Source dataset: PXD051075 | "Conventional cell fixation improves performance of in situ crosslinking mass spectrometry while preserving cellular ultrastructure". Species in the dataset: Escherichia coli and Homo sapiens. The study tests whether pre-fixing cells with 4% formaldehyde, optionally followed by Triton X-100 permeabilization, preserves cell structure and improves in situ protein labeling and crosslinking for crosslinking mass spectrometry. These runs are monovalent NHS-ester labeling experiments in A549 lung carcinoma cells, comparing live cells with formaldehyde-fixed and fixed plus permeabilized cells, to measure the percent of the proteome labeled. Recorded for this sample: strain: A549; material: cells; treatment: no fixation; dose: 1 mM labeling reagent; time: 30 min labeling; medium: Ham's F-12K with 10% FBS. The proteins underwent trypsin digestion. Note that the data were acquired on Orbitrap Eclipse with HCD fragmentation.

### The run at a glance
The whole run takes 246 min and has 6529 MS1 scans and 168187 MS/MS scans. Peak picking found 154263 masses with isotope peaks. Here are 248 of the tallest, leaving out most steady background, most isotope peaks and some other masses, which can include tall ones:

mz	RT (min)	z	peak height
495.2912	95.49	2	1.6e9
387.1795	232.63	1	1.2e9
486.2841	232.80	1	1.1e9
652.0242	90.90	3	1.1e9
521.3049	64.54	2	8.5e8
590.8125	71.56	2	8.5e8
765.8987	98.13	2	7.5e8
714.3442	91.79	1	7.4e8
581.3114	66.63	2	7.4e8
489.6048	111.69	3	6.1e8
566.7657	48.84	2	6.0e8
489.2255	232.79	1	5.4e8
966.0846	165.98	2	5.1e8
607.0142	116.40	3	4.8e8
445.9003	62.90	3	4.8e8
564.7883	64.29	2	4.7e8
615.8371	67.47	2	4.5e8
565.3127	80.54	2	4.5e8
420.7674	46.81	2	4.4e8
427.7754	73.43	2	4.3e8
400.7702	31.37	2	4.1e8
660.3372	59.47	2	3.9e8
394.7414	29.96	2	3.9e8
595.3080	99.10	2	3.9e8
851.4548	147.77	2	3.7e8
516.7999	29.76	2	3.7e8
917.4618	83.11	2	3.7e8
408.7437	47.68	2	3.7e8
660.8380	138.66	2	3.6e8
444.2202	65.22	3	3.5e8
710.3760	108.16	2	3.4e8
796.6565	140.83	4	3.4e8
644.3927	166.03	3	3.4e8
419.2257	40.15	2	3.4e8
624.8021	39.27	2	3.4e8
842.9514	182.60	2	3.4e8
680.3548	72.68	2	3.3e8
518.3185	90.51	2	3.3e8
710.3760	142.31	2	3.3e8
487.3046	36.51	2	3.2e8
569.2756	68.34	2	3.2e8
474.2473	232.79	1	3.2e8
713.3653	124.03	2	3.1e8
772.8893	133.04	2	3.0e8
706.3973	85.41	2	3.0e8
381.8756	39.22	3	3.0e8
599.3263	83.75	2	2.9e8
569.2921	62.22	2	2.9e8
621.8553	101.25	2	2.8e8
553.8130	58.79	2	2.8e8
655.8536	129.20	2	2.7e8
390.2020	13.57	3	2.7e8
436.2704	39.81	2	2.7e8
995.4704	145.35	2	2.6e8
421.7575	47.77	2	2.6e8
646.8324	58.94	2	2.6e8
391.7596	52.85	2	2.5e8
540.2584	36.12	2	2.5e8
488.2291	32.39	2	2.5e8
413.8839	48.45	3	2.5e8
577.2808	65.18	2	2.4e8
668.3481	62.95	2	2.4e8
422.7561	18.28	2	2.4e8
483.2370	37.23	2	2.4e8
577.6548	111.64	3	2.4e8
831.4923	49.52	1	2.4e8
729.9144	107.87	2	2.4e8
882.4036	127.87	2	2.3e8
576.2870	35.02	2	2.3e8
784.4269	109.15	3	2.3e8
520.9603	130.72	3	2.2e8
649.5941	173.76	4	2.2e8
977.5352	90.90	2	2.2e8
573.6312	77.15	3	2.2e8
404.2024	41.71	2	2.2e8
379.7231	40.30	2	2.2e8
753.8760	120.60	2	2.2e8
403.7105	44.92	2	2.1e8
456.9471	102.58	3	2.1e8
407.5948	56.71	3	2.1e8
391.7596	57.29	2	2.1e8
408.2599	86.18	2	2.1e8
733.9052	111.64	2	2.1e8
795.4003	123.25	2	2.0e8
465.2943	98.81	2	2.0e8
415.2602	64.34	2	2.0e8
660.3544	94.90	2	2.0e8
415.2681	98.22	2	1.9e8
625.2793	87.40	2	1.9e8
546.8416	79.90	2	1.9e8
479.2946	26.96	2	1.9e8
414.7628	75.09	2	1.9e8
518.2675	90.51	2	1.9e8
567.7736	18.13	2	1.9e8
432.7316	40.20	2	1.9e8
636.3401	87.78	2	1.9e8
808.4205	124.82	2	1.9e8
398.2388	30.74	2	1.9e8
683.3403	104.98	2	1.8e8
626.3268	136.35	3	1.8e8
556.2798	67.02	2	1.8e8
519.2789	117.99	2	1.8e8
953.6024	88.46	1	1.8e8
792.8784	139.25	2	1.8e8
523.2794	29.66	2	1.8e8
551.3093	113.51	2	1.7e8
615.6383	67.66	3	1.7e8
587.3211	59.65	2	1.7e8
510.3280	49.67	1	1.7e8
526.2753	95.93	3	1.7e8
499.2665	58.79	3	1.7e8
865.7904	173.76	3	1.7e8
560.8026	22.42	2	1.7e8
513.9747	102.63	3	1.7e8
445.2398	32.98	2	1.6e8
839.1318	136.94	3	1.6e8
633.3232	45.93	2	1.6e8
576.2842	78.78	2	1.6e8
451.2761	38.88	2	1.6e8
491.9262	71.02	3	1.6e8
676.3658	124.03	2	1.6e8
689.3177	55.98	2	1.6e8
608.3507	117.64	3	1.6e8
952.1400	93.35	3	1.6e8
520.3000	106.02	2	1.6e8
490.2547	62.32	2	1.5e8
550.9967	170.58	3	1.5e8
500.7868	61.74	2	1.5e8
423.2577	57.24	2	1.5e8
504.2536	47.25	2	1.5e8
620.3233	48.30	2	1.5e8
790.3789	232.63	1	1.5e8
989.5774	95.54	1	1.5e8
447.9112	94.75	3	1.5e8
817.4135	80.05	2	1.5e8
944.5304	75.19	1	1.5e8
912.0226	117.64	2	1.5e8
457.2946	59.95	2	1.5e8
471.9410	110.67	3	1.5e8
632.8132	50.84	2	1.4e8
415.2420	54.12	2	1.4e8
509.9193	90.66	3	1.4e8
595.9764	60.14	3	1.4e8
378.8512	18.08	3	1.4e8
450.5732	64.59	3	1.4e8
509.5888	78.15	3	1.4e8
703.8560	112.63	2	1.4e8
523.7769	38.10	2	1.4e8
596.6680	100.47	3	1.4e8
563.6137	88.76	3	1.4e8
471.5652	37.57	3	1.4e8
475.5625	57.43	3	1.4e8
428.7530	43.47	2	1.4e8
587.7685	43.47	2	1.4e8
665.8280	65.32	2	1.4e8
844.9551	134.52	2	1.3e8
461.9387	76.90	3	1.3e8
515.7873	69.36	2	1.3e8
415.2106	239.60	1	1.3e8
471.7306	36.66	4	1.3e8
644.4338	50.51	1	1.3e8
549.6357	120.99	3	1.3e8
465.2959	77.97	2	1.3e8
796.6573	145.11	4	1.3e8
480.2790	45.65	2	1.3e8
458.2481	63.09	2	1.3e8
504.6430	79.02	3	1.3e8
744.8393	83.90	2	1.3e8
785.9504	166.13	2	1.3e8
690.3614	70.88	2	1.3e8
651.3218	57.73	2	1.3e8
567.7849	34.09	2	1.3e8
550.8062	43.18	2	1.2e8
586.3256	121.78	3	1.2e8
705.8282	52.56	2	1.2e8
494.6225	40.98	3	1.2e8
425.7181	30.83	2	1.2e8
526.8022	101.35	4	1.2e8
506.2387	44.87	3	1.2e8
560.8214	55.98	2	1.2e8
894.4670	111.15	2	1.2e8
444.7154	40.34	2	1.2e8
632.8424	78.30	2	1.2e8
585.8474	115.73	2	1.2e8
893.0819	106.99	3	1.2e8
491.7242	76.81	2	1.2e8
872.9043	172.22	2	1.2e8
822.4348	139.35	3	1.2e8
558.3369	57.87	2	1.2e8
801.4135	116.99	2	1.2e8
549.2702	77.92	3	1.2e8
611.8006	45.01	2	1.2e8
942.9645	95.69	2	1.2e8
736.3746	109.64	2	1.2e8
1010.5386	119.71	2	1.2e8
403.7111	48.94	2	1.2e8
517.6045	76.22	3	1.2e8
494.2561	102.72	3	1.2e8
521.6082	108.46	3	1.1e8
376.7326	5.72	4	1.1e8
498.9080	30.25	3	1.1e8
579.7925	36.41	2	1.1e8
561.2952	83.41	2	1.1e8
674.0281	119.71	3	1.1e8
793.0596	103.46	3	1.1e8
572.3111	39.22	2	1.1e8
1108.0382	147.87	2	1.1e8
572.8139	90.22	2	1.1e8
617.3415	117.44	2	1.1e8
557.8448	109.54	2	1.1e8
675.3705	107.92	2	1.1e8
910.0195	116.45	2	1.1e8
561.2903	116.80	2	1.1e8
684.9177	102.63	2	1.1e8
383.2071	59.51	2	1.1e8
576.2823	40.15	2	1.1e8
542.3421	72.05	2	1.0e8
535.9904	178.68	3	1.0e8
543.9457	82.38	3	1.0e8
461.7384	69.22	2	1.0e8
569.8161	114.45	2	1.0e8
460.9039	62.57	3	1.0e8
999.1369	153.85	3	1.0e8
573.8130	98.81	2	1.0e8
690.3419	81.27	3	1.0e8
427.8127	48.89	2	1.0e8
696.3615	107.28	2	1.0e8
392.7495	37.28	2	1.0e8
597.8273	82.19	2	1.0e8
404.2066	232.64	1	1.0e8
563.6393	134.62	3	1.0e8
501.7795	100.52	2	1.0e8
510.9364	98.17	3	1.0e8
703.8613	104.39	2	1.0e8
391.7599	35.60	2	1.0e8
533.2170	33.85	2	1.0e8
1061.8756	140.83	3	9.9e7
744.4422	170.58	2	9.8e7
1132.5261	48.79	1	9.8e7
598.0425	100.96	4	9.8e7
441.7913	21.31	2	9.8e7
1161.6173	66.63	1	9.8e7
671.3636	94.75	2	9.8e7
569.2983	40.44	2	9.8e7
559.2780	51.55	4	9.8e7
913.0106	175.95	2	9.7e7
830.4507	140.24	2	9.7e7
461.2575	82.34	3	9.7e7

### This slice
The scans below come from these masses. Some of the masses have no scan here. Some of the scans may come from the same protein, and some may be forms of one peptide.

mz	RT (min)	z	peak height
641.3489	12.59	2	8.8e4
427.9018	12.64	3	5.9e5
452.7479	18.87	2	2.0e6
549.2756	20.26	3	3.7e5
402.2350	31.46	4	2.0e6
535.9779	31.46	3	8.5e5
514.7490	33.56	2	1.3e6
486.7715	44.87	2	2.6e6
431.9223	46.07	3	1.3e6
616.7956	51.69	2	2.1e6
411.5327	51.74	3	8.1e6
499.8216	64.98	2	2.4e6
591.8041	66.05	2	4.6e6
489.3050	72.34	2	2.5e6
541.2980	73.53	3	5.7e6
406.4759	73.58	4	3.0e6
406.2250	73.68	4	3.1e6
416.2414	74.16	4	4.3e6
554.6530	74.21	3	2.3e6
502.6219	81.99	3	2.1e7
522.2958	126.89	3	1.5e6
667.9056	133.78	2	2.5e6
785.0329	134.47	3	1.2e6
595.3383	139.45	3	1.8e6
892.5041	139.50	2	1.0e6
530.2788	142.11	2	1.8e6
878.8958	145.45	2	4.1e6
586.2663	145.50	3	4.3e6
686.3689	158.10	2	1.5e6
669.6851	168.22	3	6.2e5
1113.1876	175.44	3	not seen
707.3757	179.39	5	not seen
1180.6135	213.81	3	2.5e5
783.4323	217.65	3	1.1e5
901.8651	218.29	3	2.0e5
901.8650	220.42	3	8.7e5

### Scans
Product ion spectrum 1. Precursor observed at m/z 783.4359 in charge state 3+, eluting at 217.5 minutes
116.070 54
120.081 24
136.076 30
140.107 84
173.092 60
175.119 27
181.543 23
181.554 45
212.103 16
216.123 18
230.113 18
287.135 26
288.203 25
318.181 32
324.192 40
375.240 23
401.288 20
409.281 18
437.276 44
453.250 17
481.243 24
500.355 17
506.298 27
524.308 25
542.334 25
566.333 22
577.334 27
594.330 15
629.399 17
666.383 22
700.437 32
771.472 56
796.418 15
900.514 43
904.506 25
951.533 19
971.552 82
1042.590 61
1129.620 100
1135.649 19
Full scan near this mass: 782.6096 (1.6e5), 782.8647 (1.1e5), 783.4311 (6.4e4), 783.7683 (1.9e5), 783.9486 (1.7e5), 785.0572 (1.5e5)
Leading candidate: FGLYLPLFK[Propionyl]PSVSTSK[Propionyl]AIGGGP
Assignment confidence: 40%
Also possible: none in contention
Fragment annotation: 173.092 [y2] | 116.070 [y1] | 318.181 [b3] | 136.076 [imm(Y)] | 287.135 [y4] | 542.334 [int PLFK[Propionyl]] | 481.243 [b4] | 120.081 [imm(F)] | 566.333 [a5] | 1135.649 [b9] | 951.533 [b8] | 230.113 [y3] | 453.250 [a4] | 212.103 [y3-H2O] | 594.330 [b5]

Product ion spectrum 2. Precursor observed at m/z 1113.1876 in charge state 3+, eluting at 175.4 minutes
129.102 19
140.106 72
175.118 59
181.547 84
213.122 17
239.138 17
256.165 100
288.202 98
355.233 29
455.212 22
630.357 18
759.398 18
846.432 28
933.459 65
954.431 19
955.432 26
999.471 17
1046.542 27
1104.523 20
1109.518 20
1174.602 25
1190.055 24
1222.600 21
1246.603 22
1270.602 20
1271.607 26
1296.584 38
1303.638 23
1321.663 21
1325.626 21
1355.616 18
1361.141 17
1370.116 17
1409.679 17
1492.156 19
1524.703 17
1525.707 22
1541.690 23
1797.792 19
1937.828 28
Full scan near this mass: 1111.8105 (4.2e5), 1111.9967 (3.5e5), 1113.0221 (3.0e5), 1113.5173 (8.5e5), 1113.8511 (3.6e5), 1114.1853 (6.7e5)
Leading candidate: AK[Propionyl]VDEFPLC[Carbamidomethyl]GHMVSDEYEQLSSEALEAAR
Assignment confidence: 40%
Also possible: none in contention
Fragment annotation: 256.165 [b2] | 933.459 [y9] | 175.118 [y1] | 1296.584 [y23^2+] | 355.233 [b3] | 846.432 [y8] | 1046.542 [y10] | 1174.602 [y11] | 1541.690 [y27^2+] | 1303.638 [y12] | 1492.156 [y26^2+] | 1797.792 [y16] | 759.398 [y7] | 630.357 [y6] | 239.138 [b2-NH3] | 1370.116 [y24^2+]

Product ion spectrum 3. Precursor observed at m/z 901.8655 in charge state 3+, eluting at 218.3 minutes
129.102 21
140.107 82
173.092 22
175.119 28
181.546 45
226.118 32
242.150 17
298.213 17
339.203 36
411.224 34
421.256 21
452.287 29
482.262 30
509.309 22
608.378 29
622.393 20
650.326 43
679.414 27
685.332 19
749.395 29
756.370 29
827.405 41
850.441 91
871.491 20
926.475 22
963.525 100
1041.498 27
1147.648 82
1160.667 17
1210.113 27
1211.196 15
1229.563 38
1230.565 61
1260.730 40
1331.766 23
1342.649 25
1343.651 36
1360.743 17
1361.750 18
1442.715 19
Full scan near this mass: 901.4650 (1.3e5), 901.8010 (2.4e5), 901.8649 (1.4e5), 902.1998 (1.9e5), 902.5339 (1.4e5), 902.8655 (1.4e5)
Leading candidate: GLLPQLLGVAPEK[Propionyl]AIK[Propionyl]LTVNDFVR
Assignment confidence: 70%
Also possible: GLIPQLIGVAPEK[Propionyl]AIK[Propionyl]LTVNDFVR (20%)
Fragment annotation for the leading candidate: 963.525 [y8] | 850.441 [y7] | 1147.648 [y9] | 650.326 [y5] | 1260.730 [y10] | 339.203 [int LPQ] | 411.224 [int PEK[Propionyl]] | 226.118 [int PQ] | 482.262 [y8^2+] | 608.378 [int PQLLGV] | 749.395 [y6] | 452.287 [int LLPQ] | 175.119 [y1] | 1331.766 [y11] | 509.309 [b5] | 421.256 [y3] | 622.393 [b6] | 871.491 [y14^2+] | 242.150 [int QL] | 298.213 [int IK[Propionyl]]

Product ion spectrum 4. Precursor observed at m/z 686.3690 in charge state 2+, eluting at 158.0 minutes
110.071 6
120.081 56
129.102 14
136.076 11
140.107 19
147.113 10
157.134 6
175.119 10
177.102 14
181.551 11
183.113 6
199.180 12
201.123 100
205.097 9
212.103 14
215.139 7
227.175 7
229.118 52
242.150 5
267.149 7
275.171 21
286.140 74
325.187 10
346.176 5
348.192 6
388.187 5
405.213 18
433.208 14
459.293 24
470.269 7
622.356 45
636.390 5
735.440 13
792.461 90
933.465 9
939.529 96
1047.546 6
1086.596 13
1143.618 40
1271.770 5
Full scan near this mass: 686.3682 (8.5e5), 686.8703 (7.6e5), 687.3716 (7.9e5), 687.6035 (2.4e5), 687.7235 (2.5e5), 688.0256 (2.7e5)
Leading candidate: DLGFFGIYK[Propionyl]GAK
Assignment confidence: 90%
Also possible: none in contention
Fragment annotation: 201.123 [a2] | 939.529 [y8] | 792.461 [y7] | 286.140 [b3] | 120.081 [imm(F)] | 229.118 [b2] | 622.356 [y5] | 1143.618 [y10] | 459.293 [y4] | 275.171 [y3] | 405.213 [a4] | 129.102 [y1-H2O] | 433.208 [b4] | 177.102 [int GF-CO] | 735.440 [y6] | 1086.596 [y9] | 136.076 [imm(Y)] | 147.113 [y1] | 205.097 [int GF] | 470.269 [y8^2+] | 348.192 [int YK[Propionyl]] | 242.150 [int K[Propionyl]G]

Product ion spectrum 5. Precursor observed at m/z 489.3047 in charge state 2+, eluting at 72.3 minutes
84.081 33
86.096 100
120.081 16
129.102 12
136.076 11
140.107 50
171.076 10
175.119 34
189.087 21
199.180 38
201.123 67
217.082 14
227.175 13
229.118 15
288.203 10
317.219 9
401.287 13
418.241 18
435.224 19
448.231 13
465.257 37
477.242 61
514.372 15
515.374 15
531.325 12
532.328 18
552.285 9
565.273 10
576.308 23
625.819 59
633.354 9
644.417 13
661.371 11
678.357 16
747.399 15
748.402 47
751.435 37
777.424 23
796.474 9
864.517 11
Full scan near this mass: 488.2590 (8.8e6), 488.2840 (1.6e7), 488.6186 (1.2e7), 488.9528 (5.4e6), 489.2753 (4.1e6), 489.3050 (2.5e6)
Leading candidate: ILSYK[Propionyl]IGK
Assignment confidence: 40%
Also possible: none in contention
Fragment annotation: 86.096 [imm(L/I)] | 199.180 [a2] | 751.435 [y6] | 84.081 [imm(K-NH3)] | 435.224 [int SYK[Propionyl]] | 227.175 [b2] | 129.102 [y1-H2O] | 864.517 [y7] | 136.076 [imm(Y)] | 317.219 [y3]

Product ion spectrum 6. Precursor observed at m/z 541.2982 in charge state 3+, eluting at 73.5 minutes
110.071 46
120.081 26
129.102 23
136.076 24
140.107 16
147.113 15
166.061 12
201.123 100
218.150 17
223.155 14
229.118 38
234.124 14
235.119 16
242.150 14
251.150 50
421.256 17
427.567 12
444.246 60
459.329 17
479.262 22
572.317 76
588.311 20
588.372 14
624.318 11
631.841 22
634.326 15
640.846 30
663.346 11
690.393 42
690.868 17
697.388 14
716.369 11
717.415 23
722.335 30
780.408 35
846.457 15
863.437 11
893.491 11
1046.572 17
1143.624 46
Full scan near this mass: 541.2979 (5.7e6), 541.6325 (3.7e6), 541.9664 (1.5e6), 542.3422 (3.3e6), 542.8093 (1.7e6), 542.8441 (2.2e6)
Leading candidate: DLLHPSLEEEK[Propionyl]KK
Assignment confidence: 50%
Also possible: DLLHPSLEEEKK[Propionyl]K (40%)
Fragment annotation for the leading candidate: 201.123 [a2] | 572.317 [y9^2+] | 251.150 [int LH] | 110.071 [imm(H)] | 1143.624 [y9] | 229.118 [b2] | 640.846 [y10^2+] | 717.415 [y5] | 129.102 [y1-H2O] | 479.262 [b4] | 631.841 [y10-H2O^2+] | 1046.572 [y8] | 459.329 [y3] | 235.119 [int HP] | 846.457 [y6] | 147.113 [y1] | 697.388 [y11^2+] | 223.155 [int LH-CO] | 588.372 [y4] | 427.567 [y10^3+] | 663.346 [b6]

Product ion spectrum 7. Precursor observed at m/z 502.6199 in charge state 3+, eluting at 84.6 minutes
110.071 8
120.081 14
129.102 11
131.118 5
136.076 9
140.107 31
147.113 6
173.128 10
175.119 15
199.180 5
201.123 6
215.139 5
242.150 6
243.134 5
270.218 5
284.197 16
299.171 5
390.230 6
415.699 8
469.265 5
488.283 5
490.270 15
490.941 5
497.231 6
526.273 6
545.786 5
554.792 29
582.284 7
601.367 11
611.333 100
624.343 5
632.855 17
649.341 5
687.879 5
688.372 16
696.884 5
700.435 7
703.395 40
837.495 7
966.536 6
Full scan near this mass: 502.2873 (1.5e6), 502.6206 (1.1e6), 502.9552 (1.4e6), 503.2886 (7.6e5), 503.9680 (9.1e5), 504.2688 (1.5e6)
Leading candidate: LQNK[Propionyl]EHVIEALR
Assignment confidence: 90%
Also possible: none in contention
Fragment annotation: 632.855 [y10^2+] | 688.372 [y11-NH3^2+] | 175.119 [y1] | 601.367 [y5] | 110.071 [imm(H)] | 837.495 [y7] | 700.435 [y6] | 966.536 [y8] | 242.150 [b2] | 624.343 [y10-NH3^2+] | 696.884 [y11^2+] | 687.879 [y11-H2O^2+] | 488.283 [y4]

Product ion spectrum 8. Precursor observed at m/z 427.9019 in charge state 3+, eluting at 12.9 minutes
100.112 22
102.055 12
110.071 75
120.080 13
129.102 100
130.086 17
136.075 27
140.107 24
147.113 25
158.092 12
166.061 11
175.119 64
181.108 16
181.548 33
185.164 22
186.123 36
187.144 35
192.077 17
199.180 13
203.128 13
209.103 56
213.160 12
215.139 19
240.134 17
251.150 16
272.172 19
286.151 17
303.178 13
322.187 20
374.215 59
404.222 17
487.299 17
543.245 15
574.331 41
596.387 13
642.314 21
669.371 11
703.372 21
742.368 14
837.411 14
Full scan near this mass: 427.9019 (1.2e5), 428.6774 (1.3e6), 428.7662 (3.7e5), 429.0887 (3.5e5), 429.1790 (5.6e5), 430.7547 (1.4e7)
Leading candidate: AHLEKESIAQR
Assignment confidence: 99%
Also possible: none in contention
Fragment annotation: 110.071 [imm(H)] | 175.119 [y1] | 374.215 [y3] | 209.103 [b2] | 574.331 [y5] | 703.372 [y6] | 322.187 [b3] | 286.151 [y2-NH3] | 487.299 [y4] | 404.222 [y10^3+] | 181.108 [a2] | 251.150 [int HL] | 303.178 [y2] | 158.092 [y1-NH3] | 102.055 [imm(E)]

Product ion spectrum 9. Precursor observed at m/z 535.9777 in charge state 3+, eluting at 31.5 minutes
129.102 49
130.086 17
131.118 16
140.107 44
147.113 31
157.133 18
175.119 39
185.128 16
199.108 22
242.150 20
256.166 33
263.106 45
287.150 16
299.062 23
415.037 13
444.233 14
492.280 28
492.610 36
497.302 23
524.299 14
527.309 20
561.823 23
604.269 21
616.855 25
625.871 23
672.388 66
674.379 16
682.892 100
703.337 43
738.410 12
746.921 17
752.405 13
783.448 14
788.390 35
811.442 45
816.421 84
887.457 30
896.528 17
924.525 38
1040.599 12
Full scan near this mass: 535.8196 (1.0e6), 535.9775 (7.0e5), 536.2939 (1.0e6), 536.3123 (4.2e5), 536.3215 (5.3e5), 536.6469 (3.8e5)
Against scan 7, the neutral mass is about 100.07 Da heavier. Shared peaks include scan 7's b2 and y1. Shifted by that mass, divided by the ion's charge: scan 7's y10^2+ to 682.892 (y11^2+ here), y11^2+ to 746.921 (y12^2+ here).
Leading candidate: LQNKEHVIEALRR
Assignment confidence: 99%
Also possible: none in contention
Fragment annotation: 682.892 [y11^2+] | 175.119 [y1] | 625.871 [y10^2+] | 561.823 [y9^2+] | 497.302 [y8^2+] | 242.150 [b2] | 746.921 [y12^2+] | 674.379 [y11-NH3^2+] | 738.410 [y12-NH3^2+]

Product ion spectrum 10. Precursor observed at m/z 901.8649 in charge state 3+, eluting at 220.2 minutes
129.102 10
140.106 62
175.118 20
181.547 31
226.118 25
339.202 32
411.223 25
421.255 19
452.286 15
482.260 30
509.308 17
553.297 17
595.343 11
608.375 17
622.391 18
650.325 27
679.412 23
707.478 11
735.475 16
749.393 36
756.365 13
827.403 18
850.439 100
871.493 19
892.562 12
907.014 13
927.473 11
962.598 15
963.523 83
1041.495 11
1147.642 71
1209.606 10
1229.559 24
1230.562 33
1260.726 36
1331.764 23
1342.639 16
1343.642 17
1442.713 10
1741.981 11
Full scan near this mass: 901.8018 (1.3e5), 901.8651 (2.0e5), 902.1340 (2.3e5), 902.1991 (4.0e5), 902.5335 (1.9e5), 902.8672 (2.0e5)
Leading candidate: GLLPQLLGVAPEK[Propionyl]AIK[Propionyl]LTVNDFVR
Assignment confidence: 70%
Also possible: GLIPQLIGVAPEK[Propionyl]AIK[Propionyl]LTVNDFVR (20%)
Fragment annotation for the leading candidate: 850.439 [y7] | 963.523 [y8] | 1147.642 [y9] | 749.393 [y6] | 1260.726 [y10] | 339.202 [int LPQ] | 482.260 [y8^2+] | 650.325 [y5] | 411.223 [int PEK[Propionyl]] | 226.118 [int PQ] | 1331.764 [y11] | 175.118 [y1] | 871.493 [y14^2+] | 421.255 [y3] | 622.391 [b6] | 608.375 [int PQLLGV] | 509.308 [b5] | 735.475 [b7] | 962.598 [b10] | 452.286 [int LLPQ] | 907.014 [y15^2+] | 595.343 [int PEK[Propionyl]AI] | 1741.981 [y14] | 707.478 [a7]

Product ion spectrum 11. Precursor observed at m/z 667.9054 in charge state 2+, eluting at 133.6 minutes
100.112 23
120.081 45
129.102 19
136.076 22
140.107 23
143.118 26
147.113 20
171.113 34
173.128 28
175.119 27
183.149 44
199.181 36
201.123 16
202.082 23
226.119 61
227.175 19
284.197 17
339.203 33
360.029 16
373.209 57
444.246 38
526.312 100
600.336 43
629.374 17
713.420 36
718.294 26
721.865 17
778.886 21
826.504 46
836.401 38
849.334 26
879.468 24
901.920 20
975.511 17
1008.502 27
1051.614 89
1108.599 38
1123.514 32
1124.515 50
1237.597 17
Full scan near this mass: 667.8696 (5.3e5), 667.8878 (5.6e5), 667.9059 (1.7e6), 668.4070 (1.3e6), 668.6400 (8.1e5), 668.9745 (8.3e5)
Leading candidate: GLIPQLIGVAPEK
Assignment confidence: 50%
Also possible: GLLPQLLGVAPEK (50%)
Fragment annotation for the leading candidate: 526.312 [y10^2+] | 1051.614 [y10] | 373.209 [y3] | 826.504 [y8] | 600.336 [y6] | 444.246 [y4] | 713.420 [y7] | 171.113 [b2] | 339.203 [int IPQ] | 143.118 [a2] | 147.113 [y1] | 129.102 [y1-H2O] | 284.197 [b3]

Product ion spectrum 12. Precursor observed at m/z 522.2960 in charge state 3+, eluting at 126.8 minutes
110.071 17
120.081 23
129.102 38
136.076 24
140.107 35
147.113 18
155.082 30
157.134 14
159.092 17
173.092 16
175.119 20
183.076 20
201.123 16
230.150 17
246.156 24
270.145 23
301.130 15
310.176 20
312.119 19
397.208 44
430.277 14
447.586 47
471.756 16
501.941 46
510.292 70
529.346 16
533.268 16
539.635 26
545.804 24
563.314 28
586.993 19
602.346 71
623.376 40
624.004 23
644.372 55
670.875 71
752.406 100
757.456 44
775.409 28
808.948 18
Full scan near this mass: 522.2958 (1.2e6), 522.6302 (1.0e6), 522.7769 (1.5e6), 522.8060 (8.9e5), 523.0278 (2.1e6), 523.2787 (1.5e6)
Leading candidate: TKIDWNK[Propionyl]ILSYK
Assignment confidence: 90%
Also possible: none in contention
Fragment annotation: 510.292 [y4] | 397.208 [y3] | 623.376 [y5] | 129.102 [y1-H2O] | 545.804 [y8-NH3^2+] | 136.076 [imm(Y)] | 310.176 [y2] | 147.113 [y1] | 159.092 [imm(W)] | 230.150 [b2] | 471.756 [b7^2+]

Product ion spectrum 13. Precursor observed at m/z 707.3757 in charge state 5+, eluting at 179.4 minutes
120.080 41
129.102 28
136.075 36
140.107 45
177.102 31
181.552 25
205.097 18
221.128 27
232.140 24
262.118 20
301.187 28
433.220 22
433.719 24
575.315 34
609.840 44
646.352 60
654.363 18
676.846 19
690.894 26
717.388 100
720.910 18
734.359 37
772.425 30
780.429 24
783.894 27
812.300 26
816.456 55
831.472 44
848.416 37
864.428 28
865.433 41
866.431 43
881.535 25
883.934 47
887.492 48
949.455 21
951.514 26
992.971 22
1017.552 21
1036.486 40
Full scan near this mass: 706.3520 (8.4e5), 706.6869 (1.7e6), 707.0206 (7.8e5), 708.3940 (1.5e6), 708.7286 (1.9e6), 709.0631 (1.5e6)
Leading candidate: none found

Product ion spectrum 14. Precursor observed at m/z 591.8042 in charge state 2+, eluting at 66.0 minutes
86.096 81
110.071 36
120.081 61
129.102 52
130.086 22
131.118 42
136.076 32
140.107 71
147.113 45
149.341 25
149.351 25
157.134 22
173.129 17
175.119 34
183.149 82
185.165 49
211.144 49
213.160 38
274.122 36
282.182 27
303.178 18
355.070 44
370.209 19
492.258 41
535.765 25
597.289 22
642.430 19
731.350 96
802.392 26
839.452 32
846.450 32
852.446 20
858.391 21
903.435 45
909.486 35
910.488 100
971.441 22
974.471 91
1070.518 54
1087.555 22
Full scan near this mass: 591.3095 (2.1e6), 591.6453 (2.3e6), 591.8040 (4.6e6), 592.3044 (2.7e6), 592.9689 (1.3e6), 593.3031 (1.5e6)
Leading candidate: IC[Carbamidomethyl]ANK[Propionyl]YMVK
Assignment confidence: 35%
Also possible: none in contention
Fragment annotation: 86.096 [imm(L/I)] | 129.102 [y1-H2O] | 147.113 [y1] | 274.122 [b2] | 909.486 [y7] | 136.076 [imm(Y)] | 130.086 [y1-NH3]

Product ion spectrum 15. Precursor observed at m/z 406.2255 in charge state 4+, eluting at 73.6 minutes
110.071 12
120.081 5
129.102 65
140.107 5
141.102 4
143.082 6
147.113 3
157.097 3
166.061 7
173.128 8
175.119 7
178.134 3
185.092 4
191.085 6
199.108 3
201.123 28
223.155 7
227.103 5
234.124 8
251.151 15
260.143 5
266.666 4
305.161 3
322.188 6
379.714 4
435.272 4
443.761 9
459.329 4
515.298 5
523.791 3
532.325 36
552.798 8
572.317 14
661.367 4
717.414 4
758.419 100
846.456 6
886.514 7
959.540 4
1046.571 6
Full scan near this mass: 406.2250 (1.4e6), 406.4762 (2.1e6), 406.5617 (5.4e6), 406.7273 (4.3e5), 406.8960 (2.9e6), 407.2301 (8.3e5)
Leading candidate: DLLHPSLEEEK[Propionyl]KK
Assignment confidence: 50%
Also possible: DLLHPSLEEEKK[Propionyl]K (35%)
Fragment annotation for the leading candidate: 758.419 [b7-H2O] | 129.102 [y1-H2O] | 201.123 [a2] | 251.151 [int LH] | 572.317 [y9^2+] | 110.071 [imm(H)] | 223.155 [int LH-CO] | 1046.571 [y8] | 846.456 [y6] | 717.414 [y5] | 185.092 [int PS] | 379.714 [b7-H2O^2+] | 959.540 [y7] | 459.329 [y3] | 157.097 [int PS-CO] | 147.113 [y1] | 523.791 [y8^2+]

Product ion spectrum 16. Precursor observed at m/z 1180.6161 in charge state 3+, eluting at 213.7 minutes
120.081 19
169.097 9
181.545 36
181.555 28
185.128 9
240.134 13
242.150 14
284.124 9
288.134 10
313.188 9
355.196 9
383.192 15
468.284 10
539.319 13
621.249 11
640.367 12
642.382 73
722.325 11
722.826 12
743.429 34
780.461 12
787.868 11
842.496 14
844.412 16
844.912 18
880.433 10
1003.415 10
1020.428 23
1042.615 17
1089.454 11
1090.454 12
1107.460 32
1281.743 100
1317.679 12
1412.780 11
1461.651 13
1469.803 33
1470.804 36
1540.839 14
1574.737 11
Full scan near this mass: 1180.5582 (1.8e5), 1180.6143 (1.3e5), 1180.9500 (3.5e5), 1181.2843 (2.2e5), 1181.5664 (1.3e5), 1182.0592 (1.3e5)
Leading candidate: ASFAN[Deamidated]EDGQVSPGSLLLAGAIAGMPAASLVTPADVIK
Assignment confidence: 85%
Also possible: none in contention
Fragment annotation: 1281.743 [y13] | 642.382 [y6] | 1470.804 [y15 13C] | 743.429 [y7] | 1469.803 [y15] | 1107.460 [b11] | 1020.428 [b10] | 120.081 [imm(F)] | 1042.615 [y10] | 383.192 [int PADV] | 1540.839 [y16] | 242.150 [int LAG] | 842.496 [y8] | 240.134 [int PAA] | 1461.651 [b15] | 539.319 [int PAASLV] | 1090.454 [b11-H2O 13C] | 621.249 [b6] | 1574.737 [b16] | 1412.780 [y14] | 1089.454 [b11-H2O] | 468.284 [int PGSLL] | 288.134 [b3-H2O] | 284.124 [int PAD] | 169.097 [int PA] | 313.188 [int LAGA] | 185.128 [int LA] | 355.196 [int PGSL]

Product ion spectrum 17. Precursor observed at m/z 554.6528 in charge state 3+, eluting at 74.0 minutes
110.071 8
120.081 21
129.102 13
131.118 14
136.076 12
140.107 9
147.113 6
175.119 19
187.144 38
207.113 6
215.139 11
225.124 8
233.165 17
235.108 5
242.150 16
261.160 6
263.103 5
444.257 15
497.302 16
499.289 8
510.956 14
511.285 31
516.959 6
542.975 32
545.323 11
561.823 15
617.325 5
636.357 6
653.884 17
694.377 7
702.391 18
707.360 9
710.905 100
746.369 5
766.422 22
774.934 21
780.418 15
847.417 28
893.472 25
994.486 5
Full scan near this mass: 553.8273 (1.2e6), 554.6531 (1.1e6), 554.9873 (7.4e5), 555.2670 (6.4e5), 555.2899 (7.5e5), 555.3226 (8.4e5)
Relative to scan 9, the neutral mass is about 56.03 Da heavier. Shared peaks include scan 9's b2, y1, y8^2+ and y9^2+. Moved by the same mass, divided by the ion's charge: that scan's y10^2+ to 653.884, y11^2+ to 710.905, y12^2+ to 774.934.
Leading candidate: LQNK[Propionyl]EHVIEALRR
Assignment confidence: 90%
Also possible: none in contention
Fragment annotation: 710.905 [y11^2+] | 766.422 [y12-NH3^2+] | 774.934 [y12^2+] | 175.119 [y1] | 702.391 [y11-NH3^2+] | 653.884 [y10^2+] | 497.302 [y8^2+] | 242.150 [b2] | 561.823 [y9^2+] | 110.071 [imm(H)] | 225.124 [b2-NH3] | 516.959 [y12^3+]

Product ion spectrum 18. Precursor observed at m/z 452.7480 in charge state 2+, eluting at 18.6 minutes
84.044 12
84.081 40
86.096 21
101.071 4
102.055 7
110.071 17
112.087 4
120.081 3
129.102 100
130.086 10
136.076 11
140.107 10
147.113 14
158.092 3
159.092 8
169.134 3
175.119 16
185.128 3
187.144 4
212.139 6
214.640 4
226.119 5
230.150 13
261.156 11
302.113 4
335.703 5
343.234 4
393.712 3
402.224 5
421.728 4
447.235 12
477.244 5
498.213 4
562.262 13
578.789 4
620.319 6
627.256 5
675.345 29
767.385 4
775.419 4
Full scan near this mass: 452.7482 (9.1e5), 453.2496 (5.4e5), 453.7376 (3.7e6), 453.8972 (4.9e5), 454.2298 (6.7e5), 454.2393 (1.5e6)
Leading candidate: TKIDWNK
Assignment confidence: 99%
Also possible: none in contention
Fragment annotation: 129.102 [y1-H2O] | 84.081 [imm(K-NH3)] | 675.345 [y5] | 86.096 [imm(L/I)] | 147.113 [y1] | 562.262 [y4] | 230.150 [b2] | 447.235 [y3] | 261.156 [y2] | 130.086 [y1-NH3] | 159.092 [imm(W)] | 212.139 [b2-H2O] | 402.224 [y6^2+] | 343.234 [b3] | 393.712 [y6-NH3^2+]

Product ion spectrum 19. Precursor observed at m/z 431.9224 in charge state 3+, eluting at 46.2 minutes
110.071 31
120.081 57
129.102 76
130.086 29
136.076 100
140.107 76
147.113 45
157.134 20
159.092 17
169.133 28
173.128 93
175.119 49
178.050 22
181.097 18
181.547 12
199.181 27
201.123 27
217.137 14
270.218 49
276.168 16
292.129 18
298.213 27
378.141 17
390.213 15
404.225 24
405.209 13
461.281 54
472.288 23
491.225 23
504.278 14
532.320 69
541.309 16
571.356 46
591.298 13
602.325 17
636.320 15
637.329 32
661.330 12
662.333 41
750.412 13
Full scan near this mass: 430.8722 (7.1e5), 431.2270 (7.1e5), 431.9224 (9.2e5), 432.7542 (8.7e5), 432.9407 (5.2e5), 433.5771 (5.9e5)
Leading candidate: K[Propionyl]IYSTLAGTRK
Assignment confidence: 40%
Also possible: none in contention
Fragment annotation: 136.076 [imm(Y)] | 129.102 [y1-H2O] | 532.320 [y5] | 461.281 [b3] | 270.218 [a2] | 147.113 [y1] | 130.086 [y1-NH3] | 298.213 [b2] | 157.134 [a1]

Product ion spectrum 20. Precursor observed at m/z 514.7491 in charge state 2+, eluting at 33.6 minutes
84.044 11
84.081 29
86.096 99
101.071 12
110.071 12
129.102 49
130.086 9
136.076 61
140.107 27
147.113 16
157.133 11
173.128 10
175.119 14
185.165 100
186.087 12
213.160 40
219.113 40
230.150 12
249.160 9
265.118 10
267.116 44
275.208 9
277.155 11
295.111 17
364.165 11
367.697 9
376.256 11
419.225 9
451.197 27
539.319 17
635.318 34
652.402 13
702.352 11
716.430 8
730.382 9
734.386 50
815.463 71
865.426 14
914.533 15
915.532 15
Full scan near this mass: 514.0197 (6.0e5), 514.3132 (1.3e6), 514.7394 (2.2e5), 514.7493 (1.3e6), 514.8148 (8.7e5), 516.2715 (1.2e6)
Leading candidate: YMVK[Propionyl]SC[Carbamidomethyl]GK
Assignment confidence: 90%
Also possible: none in contention
Fragment annotation: 136.076 [imm(Y)] | 734.386 [y6] | 129.102 [y1-H2O] | 267.116 [a2] | 635.318 [y5] | 84.081 [imm(K-NH3)] | 451.197 [y4] | 295.111 [b2] | 147.113 [y1] | 865.426 [y7] | 364.165 [y3] | 130.086 [y1-NH3] | 367.697 [y6^2+]

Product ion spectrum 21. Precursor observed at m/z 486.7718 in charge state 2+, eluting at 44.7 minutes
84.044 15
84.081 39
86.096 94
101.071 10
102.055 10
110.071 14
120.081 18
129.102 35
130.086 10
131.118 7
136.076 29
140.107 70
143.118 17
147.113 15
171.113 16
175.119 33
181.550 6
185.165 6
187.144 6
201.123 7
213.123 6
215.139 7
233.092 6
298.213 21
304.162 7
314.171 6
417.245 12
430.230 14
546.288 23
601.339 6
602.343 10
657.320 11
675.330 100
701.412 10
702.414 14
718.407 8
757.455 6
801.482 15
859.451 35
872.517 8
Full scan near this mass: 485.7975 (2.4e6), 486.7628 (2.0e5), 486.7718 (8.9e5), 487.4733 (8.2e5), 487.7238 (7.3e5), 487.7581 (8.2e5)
Leading candidate: ILAEEIER
Assignment confidence: 99%
Also possible: none in contention
Fragment annotation: 675.330 [y5] | 86.096 [imm(L/I)] | 859.451 [y7] | 175.119 [y1] | 546.288 [y4] | 298.213 [b3] | 84.044 [imm(E-H2O)] | 430.230 [y7^2+] | 417.245 [y3] | 657.320 [y5-H2O] | 102.055 [imm(E)] | 304.162 [y2] | 314.171 [int LAE]

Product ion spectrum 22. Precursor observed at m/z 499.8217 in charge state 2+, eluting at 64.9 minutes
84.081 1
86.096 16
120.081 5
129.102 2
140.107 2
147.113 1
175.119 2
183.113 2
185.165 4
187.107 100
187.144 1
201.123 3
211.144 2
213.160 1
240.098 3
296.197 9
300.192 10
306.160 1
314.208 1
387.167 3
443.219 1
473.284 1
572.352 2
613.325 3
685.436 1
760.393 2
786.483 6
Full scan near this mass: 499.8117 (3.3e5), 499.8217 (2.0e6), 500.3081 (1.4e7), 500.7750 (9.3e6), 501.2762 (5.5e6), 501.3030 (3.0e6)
Leading candidate: VITLVK[Propionyl]NR
Assignment confidence: 90%
Also possible: none in contention
Fragment annotation: 86.096 [imm(L/I)] | 296.197 [b3-H2O] | 786.483 [y6] | 185.165 [a2] | 175.119 [y1] | 572.352 [y4] | 213.160 [b2] | 685.436 [y5] | 314.208 [b3] | 473.284 [y3]

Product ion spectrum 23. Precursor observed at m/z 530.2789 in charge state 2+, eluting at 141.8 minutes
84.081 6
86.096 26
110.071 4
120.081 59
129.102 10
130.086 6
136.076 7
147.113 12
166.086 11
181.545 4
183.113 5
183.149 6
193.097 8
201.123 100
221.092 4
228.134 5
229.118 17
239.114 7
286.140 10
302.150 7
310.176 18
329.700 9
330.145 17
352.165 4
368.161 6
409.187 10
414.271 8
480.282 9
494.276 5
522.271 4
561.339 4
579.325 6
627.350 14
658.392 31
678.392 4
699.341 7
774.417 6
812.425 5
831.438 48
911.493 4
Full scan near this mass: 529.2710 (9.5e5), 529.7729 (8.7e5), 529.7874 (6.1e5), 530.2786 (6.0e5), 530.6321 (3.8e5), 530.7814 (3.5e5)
Compared with scan 4, the neutral mass is about 312.18 Da lighter. The peaks in common include scan 4's b2, b3 and y1. Shifted by that mass: scan 4's y5 to 310.176 (y2 here), y7 to 480.282 (y4 here), y8 to 627.350 (y5 here), y9 to 774.417 (y6 here), y10 to 831.438 (y7 here).
Leading candidate: DLGFFGIYK
Assignment confidence: 99%
Also possible: none in contention
Fragment annotation: 201.123 [a2] | 120.081 [imm(F)] | 831.438 [y7] | 86.096 [imm(L/I)] | 310.176 [y2] | 229.118 [b2] | 627.350 [y5] | 147.113 [y1] | 409.187 [int GFFG] | 129.102 [y1-H2O] | 286.140 [b3] | 480.282 [y4] | 136.076 [imm(Y)] | 130.086 [y1-NH3] | 84.081 [imm(K-NH3)] | 774.417 [y6] | 352.165 [int GFF]

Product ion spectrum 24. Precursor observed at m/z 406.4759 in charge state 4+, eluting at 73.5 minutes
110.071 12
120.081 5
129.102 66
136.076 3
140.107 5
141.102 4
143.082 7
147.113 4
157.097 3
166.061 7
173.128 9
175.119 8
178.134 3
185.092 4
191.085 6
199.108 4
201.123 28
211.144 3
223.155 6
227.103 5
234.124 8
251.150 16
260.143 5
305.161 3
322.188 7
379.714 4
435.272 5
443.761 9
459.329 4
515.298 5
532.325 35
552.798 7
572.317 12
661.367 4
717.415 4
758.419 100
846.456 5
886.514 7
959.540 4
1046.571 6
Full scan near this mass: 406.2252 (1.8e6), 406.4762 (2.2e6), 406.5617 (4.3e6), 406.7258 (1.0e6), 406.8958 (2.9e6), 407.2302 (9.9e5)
Leading candidate: DLLHPSLEEEK[Propionyl]KK via the M+1 peak
Assignment confidence: 45%
Also possible: DLLHPSLEEEKK[Propionyl]K via the M+1 peak (30%)
Fragment annotation for the leading candidate: 758.419 [b7-H2O] | 129.102 [y1-H2O] | 201.123 [a2] | 251.150 [int LH] | 110.071 [imm(H)] | 572.317 [y9^2+] | 223.155 [int LH-CO] | 1046.571 [y8] | 846.456 [y6] | 379.714 [b7-H2O^2+] | 717.415 [y5] | 459.329 [y3] | 185.092 [int PS] | 959.540 [y7] | 147.113 [y1] | 157.097 [int PS-CO]

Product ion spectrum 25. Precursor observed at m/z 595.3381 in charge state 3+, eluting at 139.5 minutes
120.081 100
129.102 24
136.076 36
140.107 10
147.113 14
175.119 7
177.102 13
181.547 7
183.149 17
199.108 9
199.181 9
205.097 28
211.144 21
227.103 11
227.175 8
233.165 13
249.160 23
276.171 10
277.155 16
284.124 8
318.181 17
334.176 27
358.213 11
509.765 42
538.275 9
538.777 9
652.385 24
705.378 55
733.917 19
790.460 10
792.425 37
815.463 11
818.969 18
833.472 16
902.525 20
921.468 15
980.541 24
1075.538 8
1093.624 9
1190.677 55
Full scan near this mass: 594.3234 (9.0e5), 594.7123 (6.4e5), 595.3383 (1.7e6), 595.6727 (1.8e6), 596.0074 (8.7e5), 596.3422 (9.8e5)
Leading candidate: FGLYLPLFKPSVSTSK
Assignment confidence: 99%
Also possible: none in contention
Fragment annotation: 120.081 [imm(F)] | 705.378 [y7] | 1190.677 [y11] | 136.076 [imm(Y)] | 205.097 [b2] | 334.176 [int GLY] | 652.385 [y12^2+] | 129.102 [y1-H2O] | 980.541 [y9] | 249.160 [int LY-CO] | 211.144 [int LP] | 733.917 [y13^2+] | 818.969 [y15^2+] | 318.181 [b3] | 183.149 [int LP-CO] | 833.472 [y8] | 277.155 [int LY] | 147.113 [y1] | 177.102 [a2] | 358.213 [int PLF] | 815.463 [y8-H2O] | 276.171 [int FK] | 790.460 [y14^2+] | 1093.624 [y10]

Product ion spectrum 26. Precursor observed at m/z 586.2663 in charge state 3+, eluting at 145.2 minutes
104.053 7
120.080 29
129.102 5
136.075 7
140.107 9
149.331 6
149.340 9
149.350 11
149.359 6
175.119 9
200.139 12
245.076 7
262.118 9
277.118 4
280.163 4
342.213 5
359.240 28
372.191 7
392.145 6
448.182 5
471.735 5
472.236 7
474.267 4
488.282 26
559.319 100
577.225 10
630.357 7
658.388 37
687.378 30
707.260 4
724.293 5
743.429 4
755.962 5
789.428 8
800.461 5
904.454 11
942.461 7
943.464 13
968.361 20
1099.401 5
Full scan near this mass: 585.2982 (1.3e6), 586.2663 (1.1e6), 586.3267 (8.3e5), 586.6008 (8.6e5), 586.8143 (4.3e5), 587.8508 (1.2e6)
Leading candidate: FNADEFEDMVAEK[Propionyl]R
Assignment confidence: 90%
Also possible: none in contention
Fragment annotation: 559.319 [y4] | 658.388 [y5] | 120.080 [imm(F)] | 359.240 [y2] | 488.282 [y3] | 968.361 [b8] | 904.454 [y7] | 577.225 [b5] | 175.119 [y1] | 262.118 [b2] | 789.428 [y6] | 104.053 [imm(M)] | 245.076 [int DE] | 392.145 [int DEF] | 724.293 [b6] | 342.213 [y2-NH3] | 1099.401 [b9] | 448.182 [b4] | 280.163 [y4^2+] | 707.260 [b6-NH3] | 277.118 [int EF]

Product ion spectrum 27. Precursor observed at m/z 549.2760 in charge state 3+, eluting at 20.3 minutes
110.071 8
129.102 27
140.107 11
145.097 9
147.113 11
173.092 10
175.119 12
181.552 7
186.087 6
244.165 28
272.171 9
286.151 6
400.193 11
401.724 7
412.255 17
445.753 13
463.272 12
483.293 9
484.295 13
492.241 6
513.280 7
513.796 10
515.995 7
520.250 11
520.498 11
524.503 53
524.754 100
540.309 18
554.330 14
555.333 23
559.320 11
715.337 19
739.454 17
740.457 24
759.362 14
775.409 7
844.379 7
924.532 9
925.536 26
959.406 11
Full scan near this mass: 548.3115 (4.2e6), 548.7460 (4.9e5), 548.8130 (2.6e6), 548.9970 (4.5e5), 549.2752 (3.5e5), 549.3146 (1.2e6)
Leading candidate: RENLSDEDKLNNAK
Assignment confidence: 90%
Also possible: none in contention
Fragment annotation: 129.102 [y1-H2O] | 715.337 [b6] | 959.406 [b8] | 147.113 [y1] | 400.193 [b3] | 559.320 [y5] | 513.280 [b4] | 844.379 [b7] | 401.724 [y7^2+] | 286.151 [b2]

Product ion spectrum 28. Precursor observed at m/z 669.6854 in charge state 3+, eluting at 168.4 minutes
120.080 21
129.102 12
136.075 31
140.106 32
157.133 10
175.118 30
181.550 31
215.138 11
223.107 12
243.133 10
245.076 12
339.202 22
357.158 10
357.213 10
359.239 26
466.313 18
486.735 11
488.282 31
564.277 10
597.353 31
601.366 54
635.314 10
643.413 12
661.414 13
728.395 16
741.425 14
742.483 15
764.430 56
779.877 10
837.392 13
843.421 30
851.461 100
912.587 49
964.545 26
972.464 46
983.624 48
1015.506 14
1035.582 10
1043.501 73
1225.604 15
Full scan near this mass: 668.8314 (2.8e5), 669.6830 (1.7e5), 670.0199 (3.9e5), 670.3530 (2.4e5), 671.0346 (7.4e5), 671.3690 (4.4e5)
Leading candidate: RLPVMMDEALSYLEK[Propionyl]R
Assignment confidence: 90%
Also possible: none in contention
Fragment annotation: 851.461 [y6] | 1043.501 [b9] | 764.430 [y5] | 601.366 [y4] | 972.464 [b8] | 597.353 [b5] | 488.282 [y3] | 136.075 [imm(Y)] | 175.118 [y1] | 843.421 [b7] | 964.545 [y7] | 359.239 [y2] | 466.313 [b4] | 728.395 [b6] | 1225.604 [b11-H2O] | 1015.506 [a9] | 245.076 [int DE] | 215.138 [int LE-CO] | 486.735 [b8^2+] | 243.133 [int LE] | 1035.582 [y8]

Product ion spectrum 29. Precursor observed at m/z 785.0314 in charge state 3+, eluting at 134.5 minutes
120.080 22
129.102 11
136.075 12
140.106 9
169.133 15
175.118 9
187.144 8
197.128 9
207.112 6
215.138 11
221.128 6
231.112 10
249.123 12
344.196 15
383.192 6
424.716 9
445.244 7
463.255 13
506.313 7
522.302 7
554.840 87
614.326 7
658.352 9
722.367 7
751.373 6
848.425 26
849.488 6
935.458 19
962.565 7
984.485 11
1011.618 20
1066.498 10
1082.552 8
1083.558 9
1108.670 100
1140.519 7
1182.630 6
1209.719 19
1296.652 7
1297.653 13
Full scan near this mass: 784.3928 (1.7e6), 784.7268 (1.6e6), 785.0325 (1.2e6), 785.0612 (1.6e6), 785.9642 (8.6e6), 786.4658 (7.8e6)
Leading candidate: YASIEKN[Deamidated]GEFFMSPNDFVTR
Assignment confidence: 75%
Also possible: none in contention
Fragment annotation: 848.425 [y7] | 120.080 [imm(F)] | 935.458 [y8] | 136.075 [imm(Y)] | 1066.498 [y9] | 175.118 [y1] | 424.716 [y7^2+] | 1140.519 [b10] | 522.302 [y4] | 207.112 [a2] | 751.373 [y6]

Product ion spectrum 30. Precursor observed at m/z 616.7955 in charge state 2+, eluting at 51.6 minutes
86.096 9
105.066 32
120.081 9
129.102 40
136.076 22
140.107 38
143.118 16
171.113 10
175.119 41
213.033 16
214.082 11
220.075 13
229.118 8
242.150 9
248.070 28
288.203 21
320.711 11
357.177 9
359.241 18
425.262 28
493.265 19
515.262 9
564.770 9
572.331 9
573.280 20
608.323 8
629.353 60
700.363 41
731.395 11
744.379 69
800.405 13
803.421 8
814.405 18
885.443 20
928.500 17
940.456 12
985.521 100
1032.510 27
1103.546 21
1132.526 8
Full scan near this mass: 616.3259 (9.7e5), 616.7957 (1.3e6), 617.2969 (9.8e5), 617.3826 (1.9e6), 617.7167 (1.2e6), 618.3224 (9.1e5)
Leading candidate: SC[Carbamidomethyl]GK[Propionyl]DGFHIR
Assignment confidence: 90%
Also possible: none in contention
Fragment annotation: 985.521 [y8] | 744.379 [y6] | 629.353 [y5] | 175.119 [y1] | 248.070 [b2] | 425.262 [y3] | 288.203 [y2] | 573.280 [y9^2+] | 493.265 [y8^2+] | 928.500 [y7] | 220.075 [a2] | 120.081 [imm(F)] | 242.150 [int GK[Propionyl]] | 86.096 [imm(L/I)] | 572.331 [y4] | 357.177 [int GK[Propionyl]D] | 564.770 [y9-NH3^2+]

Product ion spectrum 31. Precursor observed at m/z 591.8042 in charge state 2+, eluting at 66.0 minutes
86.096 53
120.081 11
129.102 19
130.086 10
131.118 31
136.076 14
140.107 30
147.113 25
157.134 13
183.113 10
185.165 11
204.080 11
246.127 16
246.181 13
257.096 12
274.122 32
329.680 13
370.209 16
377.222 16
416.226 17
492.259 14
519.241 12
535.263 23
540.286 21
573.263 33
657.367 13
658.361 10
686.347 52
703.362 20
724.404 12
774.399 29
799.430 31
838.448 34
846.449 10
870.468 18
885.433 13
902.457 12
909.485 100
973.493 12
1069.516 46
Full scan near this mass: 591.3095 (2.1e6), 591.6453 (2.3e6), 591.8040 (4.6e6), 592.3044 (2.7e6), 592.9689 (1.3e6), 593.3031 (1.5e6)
Leading candidate: IC[Carbamidomethyl]ANK[Propionyl]YMVK
Assignment confidence: 90%
Also possible: none in contention
Fragment annotation: 909.485 [y7] | 86.096 [imm(L/I)] | 1069.516 [y8] | 838.448 [y6] | 274.122 [b2] | 147.113 [y1] | 535.263 [y8^2+] | 540.286 [y4] | 129.102 [y1-H2O] | 370.209 [int ANK[Propionyl]] | 377.222 [y3] | 246.127 [a2] | 136.076 [imm(Y)] | 246.181 [y2] | 724.404 [y5] | 130.086 [y1-NH3]

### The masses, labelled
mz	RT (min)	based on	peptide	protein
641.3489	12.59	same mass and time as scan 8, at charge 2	AHLEKESIAQR	ALG5
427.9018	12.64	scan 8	AHLEKESIAQR	ALG5
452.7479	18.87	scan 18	TKIDWNK	CAPZA2 (or a close relative)
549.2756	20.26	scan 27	RENLSDEDKLNNAK	PLS1
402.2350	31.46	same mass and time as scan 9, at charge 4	LQNKEHVIEALRR	RPL10
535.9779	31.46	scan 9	LQNKEHVIEALRR	RPL10
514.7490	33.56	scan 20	YMVK[Propionyl]SC[Carbamidomethyl]GK	RPL10
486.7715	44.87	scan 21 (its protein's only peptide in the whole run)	ILAEEIER	avtA (rests on one peptide)
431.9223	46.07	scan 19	K[Propionyl]IYSTLAGTRK (only a guess)	SLC25A13 (or a close relative), if the peptide is right
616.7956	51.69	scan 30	SC[Carbamidomethyl]GK[Propionyl]DGFHIR	RPL10
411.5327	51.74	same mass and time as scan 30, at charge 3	SC[Carbamidomethyl]GK[Propionyl]DGFHIR	RPL10
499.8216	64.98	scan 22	VITLVK[Propionyl]NR	ALG5
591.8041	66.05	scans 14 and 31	IC[Carbamidomethyl]ANK[Propionyl]YMVK	RPL10 (or a close relative)
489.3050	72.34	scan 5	ILSYK[Propionyl]IGK (only a guess)	CAPZA2 (or a close relative), if the peptide is right
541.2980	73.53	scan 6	DLLHPSLEEEK[Propionyl]KK (site uncertain)	RPS27L
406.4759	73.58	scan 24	DLLHPSLEEEK[Propionyl]KK via the M+1 peak (only a guess)	RPS27L, if the peptide is right
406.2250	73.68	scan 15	DLLHPSLEEEK[Propionyl]KK (site uncertain)	RPS27L
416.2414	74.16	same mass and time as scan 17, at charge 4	LQNK[Propionyl]EHVIEALRR	RPL10
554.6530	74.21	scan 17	LQNK[Propionyl]EHVIEALRR	RPL10
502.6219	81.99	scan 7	LQNK[Propionyl]EHVIEALR	RPL10
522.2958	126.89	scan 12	TKIDWNK[Propionyl]ILSYK	CAPZA2 (or a close relative)
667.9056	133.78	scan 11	GLIPQLIGVAPEK (I or L uncertain)	SLC25A13 (or a close relative)
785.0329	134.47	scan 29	YASIEKN[Deamidated]GEFFMSPNDFVTR (uncertain)	SLC25A13, if the peptide is right
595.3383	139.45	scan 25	FGLYLPLFKPSVSTSK	SLC25A13
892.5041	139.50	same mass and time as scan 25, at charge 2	FGLYLPLFKPSVSTSK	SLC25A13
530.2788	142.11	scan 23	DLGFFGIYK	SLC25A13
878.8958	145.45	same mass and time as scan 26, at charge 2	FNADEFEDMVAEK[Propionyl]R	RPL10
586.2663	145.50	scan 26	FNADEFEDMVAEK[Propionyl]R	RPL10
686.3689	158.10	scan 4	DLGFFGIYK[Propionyl]GAK	SLC25A13
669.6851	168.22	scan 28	RLPVMMDEALSYLEK[Propionyl]R	ALG5
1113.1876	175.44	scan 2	AK[Propionyl]VDEFPLC[Carbamidomethyl]GHMVSDEYEQLSSEALEAAR (only a guess)	RPL10, if the peptide is right
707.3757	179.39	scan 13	not assigned	-
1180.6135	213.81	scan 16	ASFAN[Deamidated]EDGQVSPGSLLLAGAIAGMPAASLVTPADVIK	SLC25A13
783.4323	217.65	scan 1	FGLYLPLFK[Propionyl]PSVSTSK[Propionyl]AIGGGP (only a guess)	SLC25A13, if the peptide is right
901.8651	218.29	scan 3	GLLPQLLGVAPEK[Propionyl]AIK[Propionyl]LTVNDFVR (I or L uncertain)	SLC25A13 (or a close relative)
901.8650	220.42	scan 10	GLLPQLLGVAPEK[Propionyl]AIK[Propionyl]LTVNDFVR (I or L uncertain)	SLC25A13 (or a close relative)

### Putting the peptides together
- Scans 3, 4, 10, 11, 16, 23 and 25: 6 peptides of Electrogenic aspartate/glutamate antiporter SLC25A13, mitochondrial (SLC25A13, Q9UJS0). These scans cover residues 393-416, 476-487, 509-545 and 654-669 of its 675 residues. 2 of the peptides could also come from a close relative. Scans 1, 19 and 29 may belong here too.
- Scans 7, 9, 17, 20, 26, 30 and 31: 6 peptides of Large ribosomal subunit protein uL16 (RPL10, P27635). These scans cover residues 70-88, 142-154 and 176-189 of its 214 residues. 1 of the peptides could also come from a close relative. Scans 2 and 14 may belong here too.
- Scans 8, 22 and 28: 3 peptides of Dolichyl-phosphate beta-glucosyltransferase (ALG5, Q9Y673). These scans cover residues 79-94, 134-141 and 198-208 of its 324 residues.
- Scans 12 and 18: 2 peptides of F-actin-capping protein subunit alpha-2 (CAPZA2, P47755). These scans cover residues 267-278 of its 286 residues. Each could also come from a close relative. Scan 5 may belong here too.